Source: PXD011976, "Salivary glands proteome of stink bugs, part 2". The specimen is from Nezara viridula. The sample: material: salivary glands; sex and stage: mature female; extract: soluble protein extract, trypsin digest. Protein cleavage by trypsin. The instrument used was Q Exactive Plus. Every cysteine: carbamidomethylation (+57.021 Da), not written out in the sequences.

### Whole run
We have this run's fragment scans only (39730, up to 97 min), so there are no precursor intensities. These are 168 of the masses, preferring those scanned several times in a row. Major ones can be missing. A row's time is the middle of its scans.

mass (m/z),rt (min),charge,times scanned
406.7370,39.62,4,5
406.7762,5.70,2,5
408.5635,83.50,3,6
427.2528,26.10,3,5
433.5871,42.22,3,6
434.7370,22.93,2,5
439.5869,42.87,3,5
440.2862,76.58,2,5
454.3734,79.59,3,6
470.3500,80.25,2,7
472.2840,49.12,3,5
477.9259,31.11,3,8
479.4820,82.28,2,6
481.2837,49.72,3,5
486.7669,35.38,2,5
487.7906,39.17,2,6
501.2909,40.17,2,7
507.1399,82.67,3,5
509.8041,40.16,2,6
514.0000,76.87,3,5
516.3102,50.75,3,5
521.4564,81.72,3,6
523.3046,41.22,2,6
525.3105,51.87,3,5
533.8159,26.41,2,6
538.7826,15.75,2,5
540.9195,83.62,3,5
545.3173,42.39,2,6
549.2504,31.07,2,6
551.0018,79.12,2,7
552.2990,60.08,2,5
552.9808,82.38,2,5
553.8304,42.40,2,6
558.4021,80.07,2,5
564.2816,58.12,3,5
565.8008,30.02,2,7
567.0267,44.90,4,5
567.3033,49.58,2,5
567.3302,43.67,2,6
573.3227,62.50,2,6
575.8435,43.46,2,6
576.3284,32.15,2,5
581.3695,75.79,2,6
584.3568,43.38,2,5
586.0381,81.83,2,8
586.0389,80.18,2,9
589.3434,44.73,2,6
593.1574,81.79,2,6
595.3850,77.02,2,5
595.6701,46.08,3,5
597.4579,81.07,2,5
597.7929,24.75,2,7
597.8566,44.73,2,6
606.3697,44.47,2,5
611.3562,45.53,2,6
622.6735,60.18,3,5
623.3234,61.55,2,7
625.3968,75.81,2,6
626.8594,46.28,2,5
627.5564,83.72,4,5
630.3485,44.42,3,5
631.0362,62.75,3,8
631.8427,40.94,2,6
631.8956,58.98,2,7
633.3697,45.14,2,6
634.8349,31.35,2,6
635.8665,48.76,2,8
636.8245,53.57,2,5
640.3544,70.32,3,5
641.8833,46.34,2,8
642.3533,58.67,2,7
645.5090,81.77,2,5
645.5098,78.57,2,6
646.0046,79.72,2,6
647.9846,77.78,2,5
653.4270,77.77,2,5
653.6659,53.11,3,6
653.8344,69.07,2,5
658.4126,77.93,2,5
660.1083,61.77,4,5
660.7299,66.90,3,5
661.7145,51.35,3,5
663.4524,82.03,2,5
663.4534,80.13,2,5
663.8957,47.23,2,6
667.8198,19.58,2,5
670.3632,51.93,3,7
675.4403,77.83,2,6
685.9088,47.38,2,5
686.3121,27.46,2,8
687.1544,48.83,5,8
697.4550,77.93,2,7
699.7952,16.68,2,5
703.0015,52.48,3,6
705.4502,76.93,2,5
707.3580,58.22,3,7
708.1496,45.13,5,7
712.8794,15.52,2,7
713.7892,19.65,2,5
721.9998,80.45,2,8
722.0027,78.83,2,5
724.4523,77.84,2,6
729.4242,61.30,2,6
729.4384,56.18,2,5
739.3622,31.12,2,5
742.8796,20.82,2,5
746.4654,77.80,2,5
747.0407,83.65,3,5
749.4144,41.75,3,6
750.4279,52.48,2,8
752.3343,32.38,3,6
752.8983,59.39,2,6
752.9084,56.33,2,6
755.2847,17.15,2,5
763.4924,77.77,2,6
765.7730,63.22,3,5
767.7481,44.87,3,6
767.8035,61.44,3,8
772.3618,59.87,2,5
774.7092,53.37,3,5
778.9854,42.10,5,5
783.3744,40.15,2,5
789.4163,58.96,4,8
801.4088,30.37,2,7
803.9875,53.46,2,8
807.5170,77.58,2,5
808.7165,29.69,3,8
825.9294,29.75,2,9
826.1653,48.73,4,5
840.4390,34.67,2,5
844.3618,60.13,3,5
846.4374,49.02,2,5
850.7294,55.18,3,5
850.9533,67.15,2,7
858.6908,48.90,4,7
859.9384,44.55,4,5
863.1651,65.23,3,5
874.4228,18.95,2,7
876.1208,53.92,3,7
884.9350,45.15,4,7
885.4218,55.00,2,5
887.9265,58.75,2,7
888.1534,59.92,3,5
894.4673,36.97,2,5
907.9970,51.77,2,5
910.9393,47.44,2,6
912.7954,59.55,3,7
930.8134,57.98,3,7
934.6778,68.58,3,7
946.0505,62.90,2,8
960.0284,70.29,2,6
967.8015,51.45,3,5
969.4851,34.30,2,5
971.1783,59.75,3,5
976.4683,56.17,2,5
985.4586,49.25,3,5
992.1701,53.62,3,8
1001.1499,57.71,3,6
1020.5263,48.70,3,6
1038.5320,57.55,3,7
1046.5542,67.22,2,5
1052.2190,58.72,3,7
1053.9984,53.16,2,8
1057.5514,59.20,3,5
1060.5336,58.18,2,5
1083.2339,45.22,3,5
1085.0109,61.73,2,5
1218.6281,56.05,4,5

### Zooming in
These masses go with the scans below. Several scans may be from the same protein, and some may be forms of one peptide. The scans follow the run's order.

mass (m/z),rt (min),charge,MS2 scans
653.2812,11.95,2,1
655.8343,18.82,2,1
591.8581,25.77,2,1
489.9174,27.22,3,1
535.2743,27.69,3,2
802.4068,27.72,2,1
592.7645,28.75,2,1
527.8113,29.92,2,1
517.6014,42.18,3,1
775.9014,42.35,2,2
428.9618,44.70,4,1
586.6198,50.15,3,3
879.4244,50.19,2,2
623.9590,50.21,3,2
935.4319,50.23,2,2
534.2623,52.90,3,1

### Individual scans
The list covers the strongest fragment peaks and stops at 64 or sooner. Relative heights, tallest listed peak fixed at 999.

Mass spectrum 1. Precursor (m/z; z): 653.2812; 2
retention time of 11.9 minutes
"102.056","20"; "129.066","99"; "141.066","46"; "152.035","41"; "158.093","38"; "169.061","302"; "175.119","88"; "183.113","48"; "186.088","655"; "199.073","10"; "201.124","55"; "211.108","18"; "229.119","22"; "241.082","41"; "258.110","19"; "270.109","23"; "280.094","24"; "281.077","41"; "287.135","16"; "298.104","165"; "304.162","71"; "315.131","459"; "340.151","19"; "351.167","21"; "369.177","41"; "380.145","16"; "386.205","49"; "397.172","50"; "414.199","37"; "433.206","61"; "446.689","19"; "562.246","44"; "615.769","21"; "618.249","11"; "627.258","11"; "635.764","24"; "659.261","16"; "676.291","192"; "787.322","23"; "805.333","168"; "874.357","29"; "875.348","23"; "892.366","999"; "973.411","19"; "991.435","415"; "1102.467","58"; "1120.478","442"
Matches: {"GQEVSENEEER": "99%"}
Peak identities:
175.119 → y1
304.162 → y2
433.206 → y3
562.246 → y4
676.291 → y5
805.333 → y6
892.366 → y7
446.689 → y7++
991.435 → y8
1120.478 → y9
186.088 → b2
315.131 → b3
414.199 → b4
659.261 → y5-NH3
787.322 → y6-H2O
874.357 → y7-H2O
875.348 → y7-NH3
1102.467 → y9-H2O
615.769 → y10-H2O++
169.061 → b2-NH3
298.104 → b3-NH3
397.172 → b4-NH3
158.093 → a2
287.135 → a3
386.205 → a4
201.124 → int EV-CO
211.108 → int EV-H2O
229.119 → int EV
258.110 → int QE
102.056 → Imm-E

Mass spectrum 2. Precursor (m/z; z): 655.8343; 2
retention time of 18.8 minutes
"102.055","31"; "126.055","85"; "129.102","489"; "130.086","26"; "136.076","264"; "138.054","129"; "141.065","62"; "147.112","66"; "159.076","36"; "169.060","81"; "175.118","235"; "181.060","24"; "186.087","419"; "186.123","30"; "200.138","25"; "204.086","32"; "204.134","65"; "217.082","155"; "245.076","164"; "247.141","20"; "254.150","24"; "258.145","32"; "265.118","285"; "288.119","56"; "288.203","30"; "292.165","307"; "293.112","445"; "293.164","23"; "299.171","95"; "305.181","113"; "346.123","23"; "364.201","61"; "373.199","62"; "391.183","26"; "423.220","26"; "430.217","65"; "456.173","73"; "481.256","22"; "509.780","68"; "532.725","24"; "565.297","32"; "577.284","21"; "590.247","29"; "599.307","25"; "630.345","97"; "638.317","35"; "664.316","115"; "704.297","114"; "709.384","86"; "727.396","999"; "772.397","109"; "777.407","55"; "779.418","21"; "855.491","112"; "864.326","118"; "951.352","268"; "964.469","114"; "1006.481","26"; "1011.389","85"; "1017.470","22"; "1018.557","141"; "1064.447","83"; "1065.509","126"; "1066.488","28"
Matches: {"YEYKPPVETGK": "99%"}
Peak identities:
147.112 → y1
204.134 → y2
305.181 → y3
630.345 → y6
727.396 → y7
364.201 → y7++
855.491 → y8
1018.557 → y9
509.780 → y9++
293.112 → b2
456.173 → b3
1006.481 → b8
129.102 → y1-H2O
130.086 → y1-NH3
186.123 → y2-H2O
258.145 → y5-H2O++
709.384 → y7-H2O
565.297 → y10-H2O++
430.217 → b7-H2O++
265.118 → a2
141.065 → int TG-H2O
159.076 → int TG
288.119 → int ETG
292.165 → int YK
423.220 → int PPVE
102.055 → Imm-E
136.076 → Imm-Y

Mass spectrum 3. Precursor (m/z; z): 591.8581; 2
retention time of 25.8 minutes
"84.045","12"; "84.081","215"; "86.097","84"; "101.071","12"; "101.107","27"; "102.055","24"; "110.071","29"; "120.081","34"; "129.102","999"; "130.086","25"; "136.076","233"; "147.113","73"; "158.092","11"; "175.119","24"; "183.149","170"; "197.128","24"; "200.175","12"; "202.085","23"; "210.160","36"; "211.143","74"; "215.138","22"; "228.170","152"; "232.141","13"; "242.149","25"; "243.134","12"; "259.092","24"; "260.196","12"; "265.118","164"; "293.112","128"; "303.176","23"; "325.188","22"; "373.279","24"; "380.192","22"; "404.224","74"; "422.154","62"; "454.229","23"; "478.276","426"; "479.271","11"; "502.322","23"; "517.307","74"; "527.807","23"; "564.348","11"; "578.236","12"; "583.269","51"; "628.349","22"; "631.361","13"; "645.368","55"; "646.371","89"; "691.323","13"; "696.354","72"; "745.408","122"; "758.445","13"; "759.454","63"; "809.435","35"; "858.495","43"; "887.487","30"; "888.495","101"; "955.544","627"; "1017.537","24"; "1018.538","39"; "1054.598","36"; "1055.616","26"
Matches: {"KVPINEELLK": "99%"}
Peak identities:
147.113 → y1
260.196 → y2
373.279 → y3
502.322 → y4
631.361 → y5
745.408 → y6
858.495 → y7
955.544 → y8
478.276 → y8++
527.807 → y9++
228.170 → b2
129.102 → y1-H2O
130.086 → y1-NH3
210.160 → b2-H2O
211.143 → b2-NH3
101.107 → a1
200.175 → a2
325.188 → int PIN
454.229 → int PINE
583.269 → int PINEE
696.354 → int PINEEL
84.045 → Imm-E-H2O
84.081 → Imm-K-NH3
86.097 → Imm-L/I
102.055 → Imm-E
Probable co-eluting peptide: YEELQITAGR [z=2] - y1 175.119, y2 232.141, b2 293.112, y3 303.176, y4 404.224, b3 422.154, y5 517.307, y6 645.368, y7 758.445, y8 887.487

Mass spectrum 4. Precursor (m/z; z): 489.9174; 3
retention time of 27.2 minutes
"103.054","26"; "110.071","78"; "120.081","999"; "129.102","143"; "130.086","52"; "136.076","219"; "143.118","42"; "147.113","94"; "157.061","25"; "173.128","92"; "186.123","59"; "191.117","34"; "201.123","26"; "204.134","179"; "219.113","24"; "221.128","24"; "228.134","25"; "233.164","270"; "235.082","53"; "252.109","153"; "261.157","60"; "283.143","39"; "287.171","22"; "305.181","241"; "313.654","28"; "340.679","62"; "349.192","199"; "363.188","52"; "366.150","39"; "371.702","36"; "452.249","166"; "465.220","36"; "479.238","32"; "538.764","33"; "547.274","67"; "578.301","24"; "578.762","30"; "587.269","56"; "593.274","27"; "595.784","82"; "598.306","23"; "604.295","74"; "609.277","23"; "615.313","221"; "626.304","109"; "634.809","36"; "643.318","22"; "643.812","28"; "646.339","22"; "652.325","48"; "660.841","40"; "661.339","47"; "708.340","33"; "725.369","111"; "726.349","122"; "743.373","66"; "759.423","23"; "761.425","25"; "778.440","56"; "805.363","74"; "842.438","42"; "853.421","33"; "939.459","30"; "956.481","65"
Matches: {"FLNHNVQYFTGK": "99%"}
Peak identities:
147.113 → y1
204.134 → y2
305.181 → y3
452.249 → y4
615.313 → y5
743.373 → y6
842.438 → y7
956.481 → y8
547.274 → y9++
604.295 → y10++
660.841 → y11++
261.157 → b2
626.304 → b5
313.654 → b5++
725.369 → b6
363.188 → b6++
853.421 → b7
129.102 → y1-H2O
130.086 → y1-NH3
186.123 → y2-H2O
287.171 → y3-H2O
726.349 → y6-NH3
939.459 → y8-NH3
538.764 → y9-NH3++
595.784 → y10-NH3++
609.277 → b5-NH3
708.340 → b6-NH3
233.164 → a2
598.306 → a5
228.134 → int LN
252.109 → int NH
366.150 → int NHN
465.220 → int NHNV
479.238 → int LNHN
110.071 → Imm-H
120.081 → Imm-F
136.076 → Imm-Y
661.339 → y11++ isotope

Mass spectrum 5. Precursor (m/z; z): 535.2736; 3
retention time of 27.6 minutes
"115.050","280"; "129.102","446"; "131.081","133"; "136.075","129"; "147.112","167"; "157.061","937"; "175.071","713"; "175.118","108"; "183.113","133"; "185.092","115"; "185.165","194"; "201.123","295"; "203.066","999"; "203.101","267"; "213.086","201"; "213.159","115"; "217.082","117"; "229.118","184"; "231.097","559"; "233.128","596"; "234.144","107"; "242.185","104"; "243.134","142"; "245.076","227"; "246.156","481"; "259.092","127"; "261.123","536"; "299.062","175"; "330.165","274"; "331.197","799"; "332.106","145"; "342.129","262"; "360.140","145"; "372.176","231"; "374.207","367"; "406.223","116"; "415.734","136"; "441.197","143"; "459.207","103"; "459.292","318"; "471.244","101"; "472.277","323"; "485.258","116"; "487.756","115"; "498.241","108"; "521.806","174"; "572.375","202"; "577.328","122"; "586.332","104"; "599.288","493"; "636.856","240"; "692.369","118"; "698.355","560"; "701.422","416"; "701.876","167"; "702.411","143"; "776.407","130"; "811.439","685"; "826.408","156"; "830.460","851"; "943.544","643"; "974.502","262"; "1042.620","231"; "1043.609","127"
Matches: {"SDETEVIEEIKPSK": "99%"}
Peak identities:
147.112 → y1
234.144 → y2
331.197 → y3
459.292 → y4
572.375 → y5
701.422 → y6
830.460 → y7
415.734 → y7++
943.544 → y8
472.277 → y8++
1042.620 → y9
521.806 → y9++
586.332 → y10++
636.856 → y11++
203.066 → b2
332.106 → b3
129.102 → y1-H2O
577.328 → y10-H2O++
692.369 → y12-H2O++
175.071 → a2
330.165 → int TEV
342.129 → int ETE-H2O
360.140 → int ETE
372.176 → int IEE
459.207 → int ETEV
471.244 → int EVIE
485.258 → int IEEI

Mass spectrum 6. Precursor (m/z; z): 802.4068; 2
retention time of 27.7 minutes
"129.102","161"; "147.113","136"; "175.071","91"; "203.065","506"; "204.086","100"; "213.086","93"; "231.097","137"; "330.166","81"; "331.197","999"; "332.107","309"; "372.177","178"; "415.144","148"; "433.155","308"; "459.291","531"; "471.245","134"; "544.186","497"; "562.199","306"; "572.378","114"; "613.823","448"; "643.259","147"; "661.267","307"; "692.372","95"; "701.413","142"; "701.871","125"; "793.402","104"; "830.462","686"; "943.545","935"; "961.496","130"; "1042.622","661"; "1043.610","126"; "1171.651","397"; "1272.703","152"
Same neutral mass as scan 5, in a different charge state and at about the same time. Shared peaks include that scan's y1, y3, y4, y5, y6, y7, y8 and y9.
Matches: {"SDETEVIEEIKPSK": "99%"}
Peak identities:
147.113 → y1
331.197 → y3
459.291 → y4
572.378 → y5
701.413 → y6
830.462 → y7
943.545 → y8
1042.622 → y9
1171.651 → y10
1272.703 → y11
203.065 → b2
332.107 → b3
433.155 → b4
562.199 → b5
661.267 → b6
129.102 → y1-H2O
692.372 → y12-H2O++
415.144 → b4-H2O
544.186 → b5-H2O
643.259 → b6-H2O
175.071 → a2
793.402 → prec-H2O++
213.086 → int ET-H2O
231.097 → int ET
330.166 → int TEV
372.177 → int IEE
471.245 → int EVIE

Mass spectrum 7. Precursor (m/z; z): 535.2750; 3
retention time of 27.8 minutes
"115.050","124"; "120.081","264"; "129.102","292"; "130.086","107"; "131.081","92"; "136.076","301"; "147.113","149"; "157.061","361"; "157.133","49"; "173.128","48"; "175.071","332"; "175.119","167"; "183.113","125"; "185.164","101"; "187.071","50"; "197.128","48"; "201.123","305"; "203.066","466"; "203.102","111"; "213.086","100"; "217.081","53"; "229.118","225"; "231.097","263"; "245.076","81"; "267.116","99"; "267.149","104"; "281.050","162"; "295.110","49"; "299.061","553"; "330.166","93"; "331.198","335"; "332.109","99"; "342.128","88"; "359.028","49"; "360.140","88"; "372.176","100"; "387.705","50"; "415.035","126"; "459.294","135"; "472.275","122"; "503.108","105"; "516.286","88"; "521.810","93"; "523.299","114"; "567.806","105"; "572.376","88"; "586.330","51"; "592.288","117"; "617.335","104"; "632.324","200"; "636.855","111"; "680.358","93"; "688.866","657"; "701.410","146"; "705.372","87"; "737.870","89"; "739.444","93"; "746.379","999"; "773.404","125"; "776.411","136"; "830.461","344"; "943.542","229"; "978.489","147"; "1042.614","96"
Same neutral mass as scan 6, in a different charge state and at about the same time. Recurring here: that scan's b3, y1, y3, y4, y5, y7, y8 and y9.
Matches: {"SDETEVIEEIKPSK": "99%"}
Peak identities:
147.113 → y1
331.198 → y3
459.294 → y4
572.376 → y5
830.461 → y7
943.542 → y8
472.275 → y8++
1042.614 → y9
521.810 → y9++
586.330 → y10++
636.855 → y11++
203.066 → b2
332.109 → b3
129.102 → y1-H2O
130.086 → y1-NH3
175.071 → a2
330.166 → int TEV
342.128 → int ETE-H2O
360.140 → int ETE
372.176 → int IEE

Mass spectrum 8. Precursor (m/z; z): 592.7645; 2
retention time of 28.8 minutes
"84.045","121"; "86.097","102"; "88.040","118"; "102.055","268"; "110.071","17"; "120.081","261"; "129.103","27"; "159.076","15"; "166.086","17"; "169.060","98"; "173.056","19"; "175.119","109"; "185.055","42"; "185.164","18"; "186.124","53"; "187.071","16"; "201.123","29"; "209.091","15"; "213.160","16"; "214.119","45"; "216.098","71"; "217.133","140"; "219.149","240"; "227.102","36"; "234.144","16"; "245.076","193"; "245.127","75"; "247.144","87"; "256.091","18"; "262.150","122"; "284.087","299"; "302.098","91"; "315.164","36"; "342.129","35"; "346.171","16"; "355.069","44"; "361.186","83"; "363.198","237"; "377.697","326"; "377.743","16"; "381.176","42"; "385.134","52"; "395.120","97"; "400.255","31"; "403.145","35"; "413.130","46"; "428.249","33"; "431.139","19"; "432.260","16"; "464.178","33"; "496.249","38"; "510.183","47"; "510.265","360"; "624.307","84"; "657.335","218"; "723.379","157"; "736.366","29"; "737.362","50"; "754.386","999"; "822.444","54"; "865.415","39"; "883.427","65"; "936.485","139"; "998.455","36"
Matches: {"EGDEPFFTSR": "99%"}
Peak identities:
175.119 → y1
262.150 → y2
363.198 → y3
510.265 → y4
657.335 → y5
754.386 → y6
377.697 → y6++
883.427 → y7
998.455 → y8
187.071 → b2
302.098 → b3
431.139 → b4
245.127 → y2-NH3
346.171 → y3-NH3
737.362 → y6-NH3
865.415 → y7-H2O
169.060 → b2-H2O
284.087 → b3-H2O
413.130 → b4-H2O
510.183 → b5-H2O
102.055 → a1
159.076 → a2
403.145 → a4
173.056 → int GD
209.091 → int EP-H2O
227.102 → int EP
245.076 → int DE
342.129 → int DEP
84.045 → Imm-E-H2O
88.040 → Imm-D
120.081 → Imm-F
Probable co-eluting peptide: FVNVVQTYGR [z=2] - b2 247.144, b3 361.186, y4 496.249, y5 624.307, y6 723.379, y7 822.444, y8 936.485

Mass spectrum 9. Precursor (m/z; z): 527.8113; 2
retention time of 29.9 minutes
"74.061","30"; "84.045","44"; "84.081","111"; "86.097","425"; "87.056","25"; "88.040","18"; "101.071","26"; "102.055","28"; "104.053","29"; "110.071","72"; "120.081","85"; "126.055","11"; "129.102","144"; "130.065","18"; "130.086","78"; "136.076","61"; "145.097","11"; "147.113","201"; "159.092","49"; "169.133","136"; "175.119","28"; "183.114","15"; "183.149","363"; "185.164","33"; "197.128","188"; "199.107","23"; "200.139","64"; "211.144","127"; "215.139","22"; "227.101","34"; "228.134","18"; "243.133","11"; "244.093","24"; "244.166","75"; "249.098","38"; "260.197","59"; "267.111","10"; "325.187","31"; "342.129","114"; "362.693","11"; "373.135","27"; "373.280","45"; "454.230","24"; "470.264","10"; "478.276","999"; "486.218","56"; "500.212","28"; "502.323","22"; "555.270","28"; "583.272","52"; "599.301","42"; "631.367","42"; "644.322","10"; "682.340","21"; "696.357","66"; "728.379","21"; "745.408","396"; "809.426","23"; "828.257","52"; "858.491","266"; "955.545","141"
Compared with scan 3, this peptide measures about 128.09 Da lighter. The peaks in common include scan 3's y2, y3, y4, y5, y6, y7, y8 and y8++.
Matches: {"VPINEELLK": "99%"}
Peak identities:
147.113 → y1
260.197 → y2
373.280 → y3
502.323 → y4
631.367 → y5
745.408 → y6
858.491 → y7
955.545 → y8
478.276 → y8++
197.128 → b2
682.340 → b6
129.102 → y1-H2O
130.086 → y1-NH3
728.379 → y6-NH3
169.133 → a2
183.149 → int PI-CO
200.139 → int IN-CO
211.144 → int PI
215.139 → int EL-CO
228.134 → int IN
243.133 → int EL
244.093 → int NE
325.187 → int PIN
373.135 → int NEE
454.230 → int PINE
486.218 → int INEE
583.272 → int PINEE
696.357 → int PINEEL
84.045 → Imm-E-H2O
84.081 → Imm-K-NH3
86.097 → Imm-L/I
87.056 → Imm-N
102.055 → Imm-E

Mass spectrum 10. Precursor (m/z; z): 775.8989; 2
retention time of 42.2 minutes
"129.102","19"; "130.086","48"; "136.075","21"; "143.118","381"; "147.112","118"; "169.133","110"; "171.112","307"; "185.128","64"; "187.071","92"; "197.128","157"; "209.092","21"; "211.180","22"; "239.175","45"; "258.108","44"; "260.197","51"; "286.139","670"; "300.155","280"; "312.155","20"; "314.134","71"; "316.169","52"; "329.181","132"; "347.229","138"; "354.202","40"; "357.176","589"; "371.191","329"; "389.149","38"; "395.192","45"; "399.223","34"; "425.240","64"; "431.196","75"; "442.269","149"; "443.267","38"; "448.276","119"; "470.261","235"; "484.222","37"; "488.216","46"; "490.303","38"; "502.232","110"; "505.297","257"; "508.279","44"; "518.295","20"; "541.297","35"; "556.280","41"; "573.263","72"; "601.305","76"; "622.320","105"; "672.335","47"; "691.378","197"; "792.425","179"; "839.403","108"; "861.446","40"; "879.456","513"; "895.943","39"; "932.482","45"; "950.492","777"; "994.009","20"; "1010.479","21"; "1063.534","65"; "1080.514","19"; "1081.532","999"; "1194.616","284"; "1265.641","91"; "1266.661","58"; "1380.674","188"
Matches: {"AVDALMASTWGTSIK": "99%"}
Peak identities:
147.112 → y1
260.197 → y2
347.229 → y3
448.276 → y4
505.297 → y5
691.378 → y6
792.425 → y7
879.456 → y8
950.492 → y9
1081.532 → y10
1194.616 → y11
1380.674 → y13
171.112 → b2
286.139 → b3
357.176 → b4
470.261 → b5
601.305 → b6
672.335 → b7
129.102 → y1-H2O
130.086 → y1-NH3
861.446 → y8-H2O
932.482 → y9-H2O
143.118 → a2
329.181 → a4
185.128 → int AL
187.071 → int DA
300.155 → int DAL
316.169 → int ALM
399.223 → int VDAL
431.196 → int DALM

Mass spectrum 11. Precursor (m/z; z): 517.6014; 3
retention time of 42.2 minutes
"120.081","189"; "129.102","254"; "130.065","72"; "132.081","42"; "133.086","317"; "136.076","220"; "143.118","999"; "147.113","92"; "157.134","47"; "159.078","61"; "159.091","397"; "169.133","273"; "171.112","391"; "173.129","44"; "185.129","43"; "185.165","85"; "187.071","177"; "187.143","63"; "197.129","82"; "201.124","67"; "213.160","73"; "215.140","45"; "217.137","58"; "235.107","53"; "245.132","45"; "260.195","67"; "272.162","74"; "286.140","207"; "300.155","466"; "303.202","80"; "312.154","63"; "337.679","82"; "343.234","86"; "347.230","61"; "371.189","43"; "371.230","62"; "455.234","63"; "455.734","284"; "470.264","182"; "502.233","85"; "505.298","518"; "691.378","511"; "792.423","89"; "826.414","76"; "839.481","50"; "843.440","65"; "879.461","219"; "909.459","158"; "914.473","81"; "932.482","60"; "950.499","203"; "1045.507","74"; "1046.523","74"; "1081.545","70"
The same neutral mass as scan 10, in a different charge state and at about the same time. Recurring here: scan 10's y2, y3, y5, y6, y7, y8, y9 and y10.
Matches: {"AVDALMASTWGTSIK": "99%"}
Peak identities:
147.113 → y1
260.195 → y2
347.230 → y3
505.298 → y5
691.378 → y6
792.423 → y7
879.461 → y8
950.499 → y9
1081.545 → y10
171.112 → b2
286.140 → b3
470.264 → b5
129.102 → y1-H2O
337.679 → y6-NH3++
932.482 → y9-H2O
143.118 → a2
157.134 → int AL-CO
159.078 → int AS
173.129 → int SI-CO
185.129 → int AL
187.071 → int DA
201.124 → int SI
217.137 → int LM-CO
245.132 → int LM
300.155 → int DAL
159.091 → Imm-W

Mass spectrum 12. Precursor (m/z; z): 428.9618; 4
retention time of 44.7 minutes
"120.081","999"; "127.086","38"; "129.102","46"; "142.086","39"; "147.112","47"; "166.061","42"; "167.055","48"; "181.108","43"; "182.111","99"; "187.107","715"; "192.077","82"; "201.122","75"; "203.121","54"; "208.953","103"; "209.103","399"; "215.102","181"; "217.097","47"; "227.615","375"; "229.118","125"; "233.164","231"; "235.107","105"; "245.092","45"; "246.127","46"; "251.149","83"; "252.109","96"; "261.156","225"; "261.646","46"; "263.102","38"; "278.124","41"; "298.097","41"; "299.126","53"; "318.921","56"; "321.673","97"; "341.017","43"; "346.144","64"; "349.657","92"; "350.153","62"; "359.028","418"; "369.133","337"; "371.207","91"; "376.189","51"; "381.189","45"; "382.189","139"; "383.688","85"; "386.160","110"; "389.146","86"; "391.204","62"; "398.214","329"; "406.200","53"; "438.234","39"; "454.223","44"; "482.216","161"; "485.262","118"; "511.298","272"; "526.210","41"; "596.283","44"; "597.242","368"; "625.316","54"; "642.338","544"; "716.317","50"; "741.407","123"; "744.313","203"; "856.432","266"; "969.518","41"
Matches: {"AHCIDFLDVMLHNK": "99%"}
Peak identities:
147.112 → y1
261.156 → y2
398.214 → y3
511.298 → y4
642.338 → y5
321.673 → y5++
741.407 → y6
371.207 → y6++
856.432 → y7
969.518 → y8
485.262 → y8++
209.103 → b2
369.133 → b3
482.216 → b4
597.242 → b5
299.126 → b5++
744.313 → b6
129.102 → y1-H2O
381.189 → y3-NH3
625.316 → y5-NH3
181.108 → a2
454.223 → a4
716.317 → a6
187.107 → int DV-CO
201.122 → int ID-CO
215.102 → int DV
229.118 → int ID
235.107 → int DF-CO
251.149 → int LH
252.109 → int HN
263.102 → int DF
298.097 → int HC
346.144 → int DVM
376.189 → int IDF
382.189 → int MLH
389.146 → int CID
526.210 → int HCID
120.081 → Imm-F

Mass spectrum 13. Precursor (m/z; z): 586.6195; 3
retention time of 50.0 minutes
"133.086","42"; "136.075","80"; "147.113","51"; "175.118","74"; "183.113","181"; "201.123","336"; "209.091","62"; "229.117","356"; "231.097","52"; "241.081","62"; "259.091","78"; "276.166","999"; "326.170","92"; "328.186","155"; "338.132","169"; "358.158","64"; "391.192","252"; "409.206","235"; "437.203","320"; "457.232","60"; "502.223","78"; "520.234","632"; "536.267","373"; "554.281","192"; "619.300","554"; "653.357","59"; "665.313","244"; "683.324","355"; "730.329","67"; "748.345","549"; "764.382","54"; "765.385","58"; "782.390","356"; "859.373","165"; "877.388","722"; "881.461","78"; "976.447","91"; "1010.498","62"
Matches: {"EPEVVEVVEEVEDTR": "99%"}
Peak identities:
175.118 → y1
276.166 → y2
391.192 → y3
520.234 → y4
619.300 → y5
748.345 → y6
877.388 → y7
976.447 → y8
554.281 → b5
683.324 → b6
782.390 → b7
881.461 → b8
1010.498 → b9
502.223 → y4-H2O
730.329 → y6-H2O
859.373 → y7-H2O
209.091 → b2-H2O
338.132 → b3-H2O
437.203 → b4-H2O
536.267 → b5-H2O
665.313 → b6-H2O
764.382 → b7-H2O
201.123 → int EV-CO
229.117 → int EV
231.097 → int EE-CO
241.081 → int EE-H2O
259.091 → int EE
326.170 → int PEV
328.186 → int EVV
358.158 → int VEE

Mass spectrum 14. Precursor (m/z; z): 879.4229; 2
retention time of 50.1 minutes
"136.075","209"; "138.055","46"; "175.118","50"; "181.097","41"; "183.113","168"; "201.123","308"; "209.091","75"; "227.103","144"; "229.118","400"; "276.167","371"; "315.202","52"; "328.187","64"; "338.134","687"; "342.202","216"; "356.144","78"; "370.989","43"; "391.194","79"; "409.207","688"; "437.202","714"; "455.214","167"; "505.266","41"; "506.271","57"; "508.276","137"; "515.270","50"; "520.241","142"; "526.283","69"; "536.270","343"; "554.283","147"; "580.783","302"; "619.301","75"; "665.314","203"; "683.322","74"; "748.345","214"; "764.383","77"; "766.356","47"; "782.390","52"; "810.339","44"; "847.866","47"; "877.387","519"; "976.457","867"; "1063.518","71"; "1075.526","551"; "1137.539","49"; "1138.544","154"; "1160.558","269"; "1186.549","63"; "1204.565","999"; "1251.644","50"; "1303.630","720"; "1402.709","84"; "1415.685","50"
The same neutral mass as scan 13, at another charge and at about the same time. The peaks in common include scan 13's y1, y2, y3, y4, y5, y6, y7 and y8.
Matches: {"EPEVVEVVEEVEDTR": "99%"}
Peak identities:
175.118 → y1
276.167 → y2
391.194 → y3
520.241 → y4
619.301 → y5
748.345 → y6
877.387 → y7
976.457 → y8
1075.526 → y9
1204.565 → y10
1303.630 → y11
1402.709 → y12
227.103 → b2
356.144 → b3
455.214 → b4
554.283 → b5
683.322 → b6
782.390 → b7
1186.549 → y10-H2O
209.091 → b2-H2O
338.134 → b3-H2O
437.202 → b4-H2O
536.270 → b5-H2O
665.314 → b6-H2O
764.383 → b7-H2O
526.283 → a5
201.123 → int EV-CO
229.118 → int EV
328.187 → int EVV

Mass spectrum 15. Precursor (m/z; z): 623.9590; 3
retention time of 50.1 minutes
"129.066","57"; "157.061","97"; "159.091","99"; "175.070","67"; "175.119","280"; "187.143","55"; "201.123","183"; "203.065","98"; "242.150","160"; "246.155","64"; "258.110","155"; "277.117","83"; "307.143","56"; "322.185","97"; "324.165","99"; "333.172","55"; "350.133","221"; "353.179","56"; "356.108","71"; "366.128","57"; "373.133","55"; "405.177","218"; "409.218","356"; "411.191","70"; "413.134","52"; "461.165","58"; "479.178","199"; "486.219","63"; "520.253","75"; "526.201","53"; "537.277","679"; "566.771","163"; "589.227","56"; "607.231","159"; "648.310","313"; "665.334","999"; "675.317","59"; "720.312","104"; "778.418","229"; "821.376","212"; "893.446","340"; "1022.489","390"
Matches: {"SDFEQLQEDIQQSFR": "99%"}
Peak identities:
175.119 → y1
322.185 → y2
409.218 → y3
537.277 → y4
665.334 → y5
333.172 → y5++
778.418 → y6
893.446 → y7
1022.489 → y8
203.065 → b2
350.133 → b3
479.178 → b4
607.231 → b5
720.312 → b6
520.253 → y4-NH3
648.310 → y5-NH3
324.165 → y5-H2O++
566.771 → y9-H2O++
461.165 → b4-H2O
589.227 → b5-H2O
175.070 → a2
242.150 → int QL
277.117 → int FE
373.133 → int QED
405.177 → int FEQ
486.219 → int LQED

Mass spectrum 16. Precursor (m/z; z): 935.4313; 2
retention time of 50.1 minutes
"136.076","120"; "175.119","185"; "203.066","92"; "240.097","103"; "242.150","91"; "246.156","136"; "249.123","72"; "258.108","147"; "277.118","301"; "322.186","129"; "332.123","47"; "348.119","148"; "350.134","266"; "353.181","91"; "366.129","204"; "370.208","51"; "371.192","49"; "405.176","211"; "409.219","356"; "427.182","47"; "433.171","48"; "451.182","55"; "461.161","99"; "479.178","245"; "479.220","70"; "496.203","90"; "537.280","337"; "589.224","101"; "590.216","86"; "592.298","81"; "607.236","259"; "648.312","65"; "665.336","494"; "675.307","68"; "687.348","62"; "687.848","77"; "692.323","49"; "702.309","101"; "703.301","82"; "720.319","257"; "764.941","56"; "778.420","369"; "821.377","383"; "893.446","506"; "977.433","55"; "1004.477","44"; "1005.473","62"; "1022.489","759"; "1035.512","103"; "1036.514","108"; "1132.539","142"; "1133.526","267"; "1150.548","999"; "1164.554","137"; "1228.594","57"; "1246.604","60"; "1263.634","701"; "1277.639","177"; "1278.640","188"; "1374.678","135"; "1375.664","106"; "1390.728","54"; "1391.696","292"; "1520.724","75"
The same neutral mass as scan 15, in a different charge state and at about the same time. The peaks in common include that scan's y1, y2, y3, y4, y5, y6, y7 and y8.
Matches: {"SDFEQLQEDIQQSFR": "99%"}
Peak identities:
175.119 → y1
322.186 → y2
409.219 → y3
537.280 → y4
665.336 → y5
778.420 → y6
893.446 → y7
1022.489 → y8
1150.548 → y9
1263.634 → y10
1391.696 → y11
1520.724 → y12
203.066 → b2
350.134 → b3
479.178 → b4
607.236 → b5
720.319 → b6
648.312 → y5-NH3
1004.477 → y8-H2O
1132.539 → y9-H2O
1133.526 → y9-NH3
1246.604 → y10-NH3
687.348 → y11-H2O++
332.123 → b3-H2O
589.224 → b5-H2O
702.309 → b6-H2O
451.182 → a4
692.323 → a6
240.097 → int EQ-H2O
242.150 → int QL
249.123 → int FE-CO
258.108 → int EQ
277.118 → int FE
353.181 → int EQL-H2O
370.208 → int QLQ
371.192 → int EQL
405.176 → int FEQ
687.848 → y11-H2O++ isotope

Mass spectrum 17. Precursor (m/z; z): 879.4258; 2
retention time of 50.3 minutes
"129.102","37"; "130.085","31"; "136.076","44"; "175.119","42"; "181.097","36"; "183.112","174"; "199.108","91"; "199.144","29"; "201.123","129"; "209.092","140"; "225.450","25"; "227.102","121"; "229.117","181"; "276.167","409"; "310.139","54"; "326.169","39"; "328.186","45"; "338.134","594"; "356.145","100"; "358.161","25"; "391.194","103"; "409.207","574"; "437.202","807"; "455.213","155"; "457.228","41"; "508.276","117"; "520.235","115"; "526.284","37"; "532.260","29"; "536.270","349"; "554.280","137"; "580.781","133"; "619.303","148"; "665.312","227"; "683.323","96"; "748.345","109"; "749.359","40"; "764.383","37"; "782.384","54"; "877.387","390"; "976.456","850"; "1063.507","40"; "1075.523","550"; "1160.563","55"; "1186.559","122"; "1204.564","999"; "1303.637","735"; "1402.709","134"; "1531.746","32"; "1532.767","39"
The same neutral mass as scan 13, in a different charge state and at about the same time. The peaks in common include scan 13's y1, y2, y3, y4, y5, y6, y7 and y8.
Matches: {"EPEVVEVVEEVEDTR": "99%"}
Peak identities:
175.119 → y1
276.167 → y2
391.194 → y3
520.235 → y4
619.303 → y5
748.345 → y6
877.387 → y7
976.456 → y8
1075.523 → y9
1204.564 → y10
1303.637 → y11
1402.709 → y12
1531.746 → y13
227.102 → b2
356.145 → b3
455.213 → b4
554.280 → b5
683.323 → b6
782.384 → b7
1186.559 → y10-H2O
209.092 → b2-H2O
338.134 → b3-H2O
437.202 → b4-H2O
536.270 → b5-H2O
665.312 → b6-H2O
764.383 → b7-H2O
199.108 → a2
526.284 → a5
199.144 → int VV
201.123 → int EV-CO
229.117 → int EV
326.169 → int PEV
328.186 → int EVV
358.161 → int VEE
457.228 → int EVVE

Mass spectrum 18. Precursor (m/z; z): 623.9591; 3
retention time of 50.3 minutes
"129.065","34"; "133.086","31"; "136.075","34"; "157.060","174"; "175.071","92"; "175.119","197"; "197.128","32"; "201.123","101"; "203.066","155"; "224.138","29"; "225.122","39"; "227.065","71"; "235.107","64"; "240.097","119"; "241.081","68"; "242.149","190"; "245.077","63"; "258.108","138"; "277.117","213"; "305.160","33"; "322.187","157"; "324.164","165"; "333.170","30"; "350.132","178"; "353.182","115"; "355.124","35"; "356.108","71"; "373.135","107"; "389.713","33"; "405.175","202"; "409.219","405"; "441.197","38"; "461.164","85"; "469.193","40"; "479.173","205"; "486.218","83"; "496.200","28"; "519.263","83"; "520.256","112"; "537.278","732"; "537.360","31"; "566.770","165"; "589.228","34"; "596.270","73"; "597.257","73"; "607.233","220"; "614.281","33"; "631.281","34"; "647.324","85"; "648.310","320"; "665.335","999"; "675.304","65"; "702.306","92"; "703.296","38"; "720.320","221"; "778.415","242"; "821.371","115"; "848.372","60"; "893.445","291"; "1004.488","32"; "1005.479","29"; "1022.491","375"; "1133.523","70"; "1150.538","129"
Same precursor as scan 15 and at about the same time. Shared peaks include that scan's y2, y3, y4, y5, y5++, y6, y7 and y8.
Matches: {"SDFEQLQEDIQQSFR": "99%"}
Peak identities:
175.119 → y1
322.187 → y2
409.219 → y3
537.278 → y4
665.335 → y5
333.170 → y5++
778.415 → y6
389.713 → y6++
893.445 → y7
1022.491 → y8
1150.538 → y9
203.066 → b2
350.132 → b3
479.173 → b4
607.233 → b5
720.320 → b6
848.372 → b7
305.160 → y2-NH3
519.263 → y4-H2O
520.256 → y4-NH3
647.324 → y5-H2O
648.310 → y5-NH3
324.164 → y5-H2O++
1004.488 → y8-H2O
1005.479 → y8-NH3
1133.523 → y9-NH3
566.770 → y9-H2O++
461.164 → b4-H2O
589.228 → b5-H2O
702.306 → b6-H2O
703.296 → b6-NH3
175.071 → a2
227.065 → int ED-H2O
235.107 → int SF
240.097 → int EQ-H2O
242.149 → int QL
245.077 → int ED
258.108 → int EQ
277.117 → int FE
355.124 → int QED-H2O
373.135 → int QED
405.175 → int FEQ
486.218 → int LQED

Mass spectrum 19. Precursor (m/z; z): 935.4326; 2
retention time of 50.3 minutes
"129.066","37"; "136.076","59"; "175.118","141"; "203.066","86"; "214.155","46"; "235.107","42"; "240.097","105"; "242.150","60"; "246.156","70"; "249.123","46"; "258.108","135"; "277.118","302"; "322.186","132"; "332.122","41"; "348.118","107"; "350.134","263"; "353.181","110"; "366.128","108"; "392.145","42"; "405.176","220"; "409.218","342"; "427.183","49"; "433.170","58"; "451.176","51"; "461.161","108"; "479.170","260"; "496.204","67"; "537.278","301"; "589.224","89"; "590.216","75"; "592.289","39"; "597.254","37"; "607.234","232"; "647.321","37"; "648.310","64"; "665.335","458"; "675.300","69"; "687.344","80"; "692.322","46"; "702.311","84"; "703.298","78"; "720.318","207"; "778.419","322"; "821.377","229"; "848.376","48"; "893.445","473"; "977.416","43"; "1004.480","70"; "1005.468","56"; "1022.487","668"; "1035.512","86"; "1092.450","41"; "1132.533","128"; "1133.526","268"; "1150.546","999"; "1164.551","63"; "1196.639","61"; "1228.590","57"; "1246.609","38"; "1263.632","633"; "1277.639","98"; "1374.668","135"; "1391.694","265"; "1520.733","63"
The same precursor as scan 16 and at about the same time. The peaks in common include scan 16's y5, y6, y7, y8, y9, y10, y11 and y12.
Matches: {"SDFEQLQEDIQQSFR": "99%"}
Peak identities:
175.118 → y1
322.186 → y2
409.218 → y3
537.278 → y4
665.335 → y5
778.419 → y6
893.445 → y7
1022.487 → y8
1150.546 → y9
1263.632 → y10
1391.694 → y11
1520.733 → y12
203.066 → b2
350.134 → b3
607.234 → b5
720.318 → b6
848.376 → b7
977.416 → b8
1092.450 → b9
647.321 → y5-H2O
648.310 → y5-NH3
1004.480 → y8-H2O
1005.468 → y8-NH3
1132.533 → y9-H2O
1133.526 → y9-NH3
1246.609 → y10-NH3
1374.668 → y11-NH3
687.344 → y11-H2O++
332.122 → b3-H2O
461.161 → b4-H2O
589.224 → b5-H2O
702.311 → b6-H2O
703.298 → b6-NH3
692.322 → a6
214.155 → int QL-CO
235.107 → int SF
240.097 → int EQ-H2O
242.150 → int QL
249.123 → int FE-CO
258.108 → int EQ
277.118 → int FE
392.145 → int DFE
405.176 → int FEQ

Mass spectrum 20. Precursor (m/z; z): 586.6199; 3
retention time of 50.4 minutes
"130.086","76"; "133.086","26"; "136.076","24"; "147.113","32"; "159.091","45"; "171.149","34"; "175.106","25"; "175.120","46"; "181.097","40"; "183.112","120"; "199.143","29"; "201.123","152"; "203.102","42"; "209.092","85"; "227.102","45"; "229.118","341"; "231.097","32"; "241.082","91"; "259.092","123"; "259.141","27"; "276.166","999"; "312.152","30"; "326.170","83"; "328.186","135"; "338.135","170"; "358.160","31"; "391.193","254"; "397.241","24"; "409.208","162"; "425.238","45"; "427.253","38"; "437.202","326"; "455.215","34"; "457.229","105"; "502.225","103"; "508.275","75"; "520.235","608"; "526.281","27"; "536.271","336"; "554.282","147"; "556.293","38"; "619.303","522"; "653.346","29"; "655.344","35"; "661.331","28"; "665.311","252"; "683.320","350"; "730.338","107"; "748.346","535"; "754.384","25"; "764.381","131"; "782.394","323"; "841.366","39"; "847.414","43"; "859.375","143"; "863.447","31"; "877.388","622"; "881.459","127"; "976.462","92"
Same neutral mass as scan 17, in a different charge state and at about the same time. Recurring here: that scan's y1, y2, y3, y4, y5, y6, y7 and y8.
Matches: {"EPEVVEVVEEVEDTR": "99%"}
Peak identities:
175.120 → y1
276.166 → y2
391.193 → y3
520.235 → y4
619.303 → y5
748.346 → y6
877.388 → y7
976.462 → y8
227.102 → b2
455.215 → b4
554.282 → b5
683.320 → b6
782.394 → b7
881.459 → b8
259.141 → y2-NH3
502.225 → y4-H2O
730.338 → y6-H2O
859.375 → y7-H2O
209.092 → b2-H2O
338.135 → b3-H2O
437.202 → b4-H2O
536.271 → b5-H2O
665.311 → b6-H2O
764.381 → b7-H2O
863.447 → b8-H2O
171.149 → int VV-CO
199.143 → int VV
201.123 → int EV-CO
229.118 → int EV
231.097 → int EE-CO
241.082 → int EE-H2O
259.092 → int EE
326.170 → int PEV
328.186 → int EVV
358.160 → int VEE
425.238 → int PEVV
427.253 → int VVEV
457.229 → int EVVE
653.346 → int PEVVEV

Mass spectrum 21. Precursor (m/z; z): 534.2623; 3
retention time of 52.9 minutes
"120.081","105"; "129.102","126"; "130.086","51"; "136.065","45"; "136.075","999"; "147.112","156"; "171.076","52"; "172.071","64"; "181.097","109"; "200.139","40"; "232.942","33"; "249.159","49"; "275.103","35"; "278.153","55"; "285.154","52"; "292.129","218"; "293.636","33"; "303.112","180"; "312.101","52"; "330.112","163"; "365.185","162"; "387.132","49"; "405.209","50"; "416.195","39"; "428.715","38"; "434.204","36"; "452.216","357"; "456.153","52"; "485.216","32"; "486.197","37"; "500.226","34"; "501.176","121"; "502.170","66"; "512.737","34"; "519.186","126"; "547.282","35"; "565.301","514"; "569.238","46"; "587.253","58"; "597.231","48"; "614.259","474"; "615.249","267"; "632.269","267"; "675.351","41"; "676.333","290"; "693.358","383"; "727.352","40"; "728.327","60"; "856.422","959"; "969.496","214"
Matches: {"ESMGNILYQLSSMK": "99%"}
Peak identities:
147.112 → y1
278.153 → y2
365.185 → y3
452.216 → y4
565.301 → y5
693.358 → y6
856.422 → y7
428.715 → y7++
969.496 → y8
519.186 → b5
632.269 → b6
129.102 → y1-H2O
130.086 → y1-NH3
434.204 → y4-H2O
675.351 → y6-H2O
676.333 → y6-NH3
330.112 → b3-H2O
387.132 → b4-H2O
501.176 → b5-H2O
614.259 → b6-H2O
615.249 → b6-NH3
728.327 → b7-NH3
172.071 → int GN
285.154 → int GNI
292.129 → int YQ
303.112 → int MGN
405.209 → int LYQ
416.195 → int MGNI
136.075 → Imm-Y

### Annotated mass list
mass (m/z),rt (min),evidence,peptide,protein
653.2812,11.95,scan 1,GQEVSENEEER,Translocation protein SEC62 (A0A9P0MNN4)
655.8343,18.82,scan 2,YEYKPPVETGK,Translocation protein SEC62 (A0A9P0MNN4)
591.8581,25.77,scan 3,KVPINEELLK,Translocation protein SEC62 (A0A9P0MNN4)
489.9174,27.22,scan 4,FLNHNVQYFTGK,Translocation protein SEC62 (A0A9P0MNN4)
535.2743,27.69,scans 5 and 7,SDETEVIEEIKPSK,Translocation protein SEC62 (A0A9P0MNN4)
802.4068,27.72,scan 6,SDETEVIEEIKPSK,Translocation protein SEC62 (A0A9P0MNN4)
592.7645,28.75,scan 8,EGDEPFFTSR,Translocation protein SEC62 (A0A9P0MNN4)
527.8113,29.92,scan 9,VPINEELLK,Translocation protein SEC62 (A0A9P0MNN4)
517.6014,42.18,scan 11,AVDALMASTWGTSIK,Translocation protein SEC62 (A0A9P0MNN4)
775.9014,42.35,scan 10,AVDALMASTWGTSIK,Translocation protein SEC62 (A0A9P0MNN4)
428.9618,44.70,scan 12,AHCIDFLDVMLHNK,Translocation protein SEC62 (A0A9P0MNN4)
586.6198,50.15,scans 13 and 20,EPEVVEVVEEVEDTR,Translocation protein SEC62 (A0A9P0MNN4)
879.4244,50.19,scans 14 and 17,EPEVVEVVEEVEDTR,Translocation protein SEC62 (A0A9P0MNN4)
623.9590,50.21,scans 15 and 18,SDFEQLQEDIQQSFR,H(+)-transporting two-sector ATPase (A0A9P0HFF8)
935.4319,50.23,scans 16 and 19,SDFEQLQEDIQQSFR,H(+)-transporting two-sector ATPase (A0A9P0HFF8)
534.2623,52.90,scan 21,ESMGNILYQLSSMK,H(+)-transporting two-sector ATPase (A0A9P0HFF8)

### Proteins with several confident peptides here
- Scans 1, 2, 3, 4, 5, 6, 7, 8, 9, 10, 11, 12, 13, 14, 17 and 20: 10 peptides of Translocation protein SEC62 (NEZAVI_LOCUS7002, A0A9P0MNN4). These scans cover residues 11-24, 44-55, 57-95, 102-111, 154-164, 288-298 and 320-334 of its 377 residues.
- Scans 15, 16, 18, 19 and 21: 2 peptides of H(+)-transporting two-sector ATPase (NEZAVI_LOCUS10149, A0A9P0HFF8). These scans cover residues 568-581 and 595-609 of its 613 residues.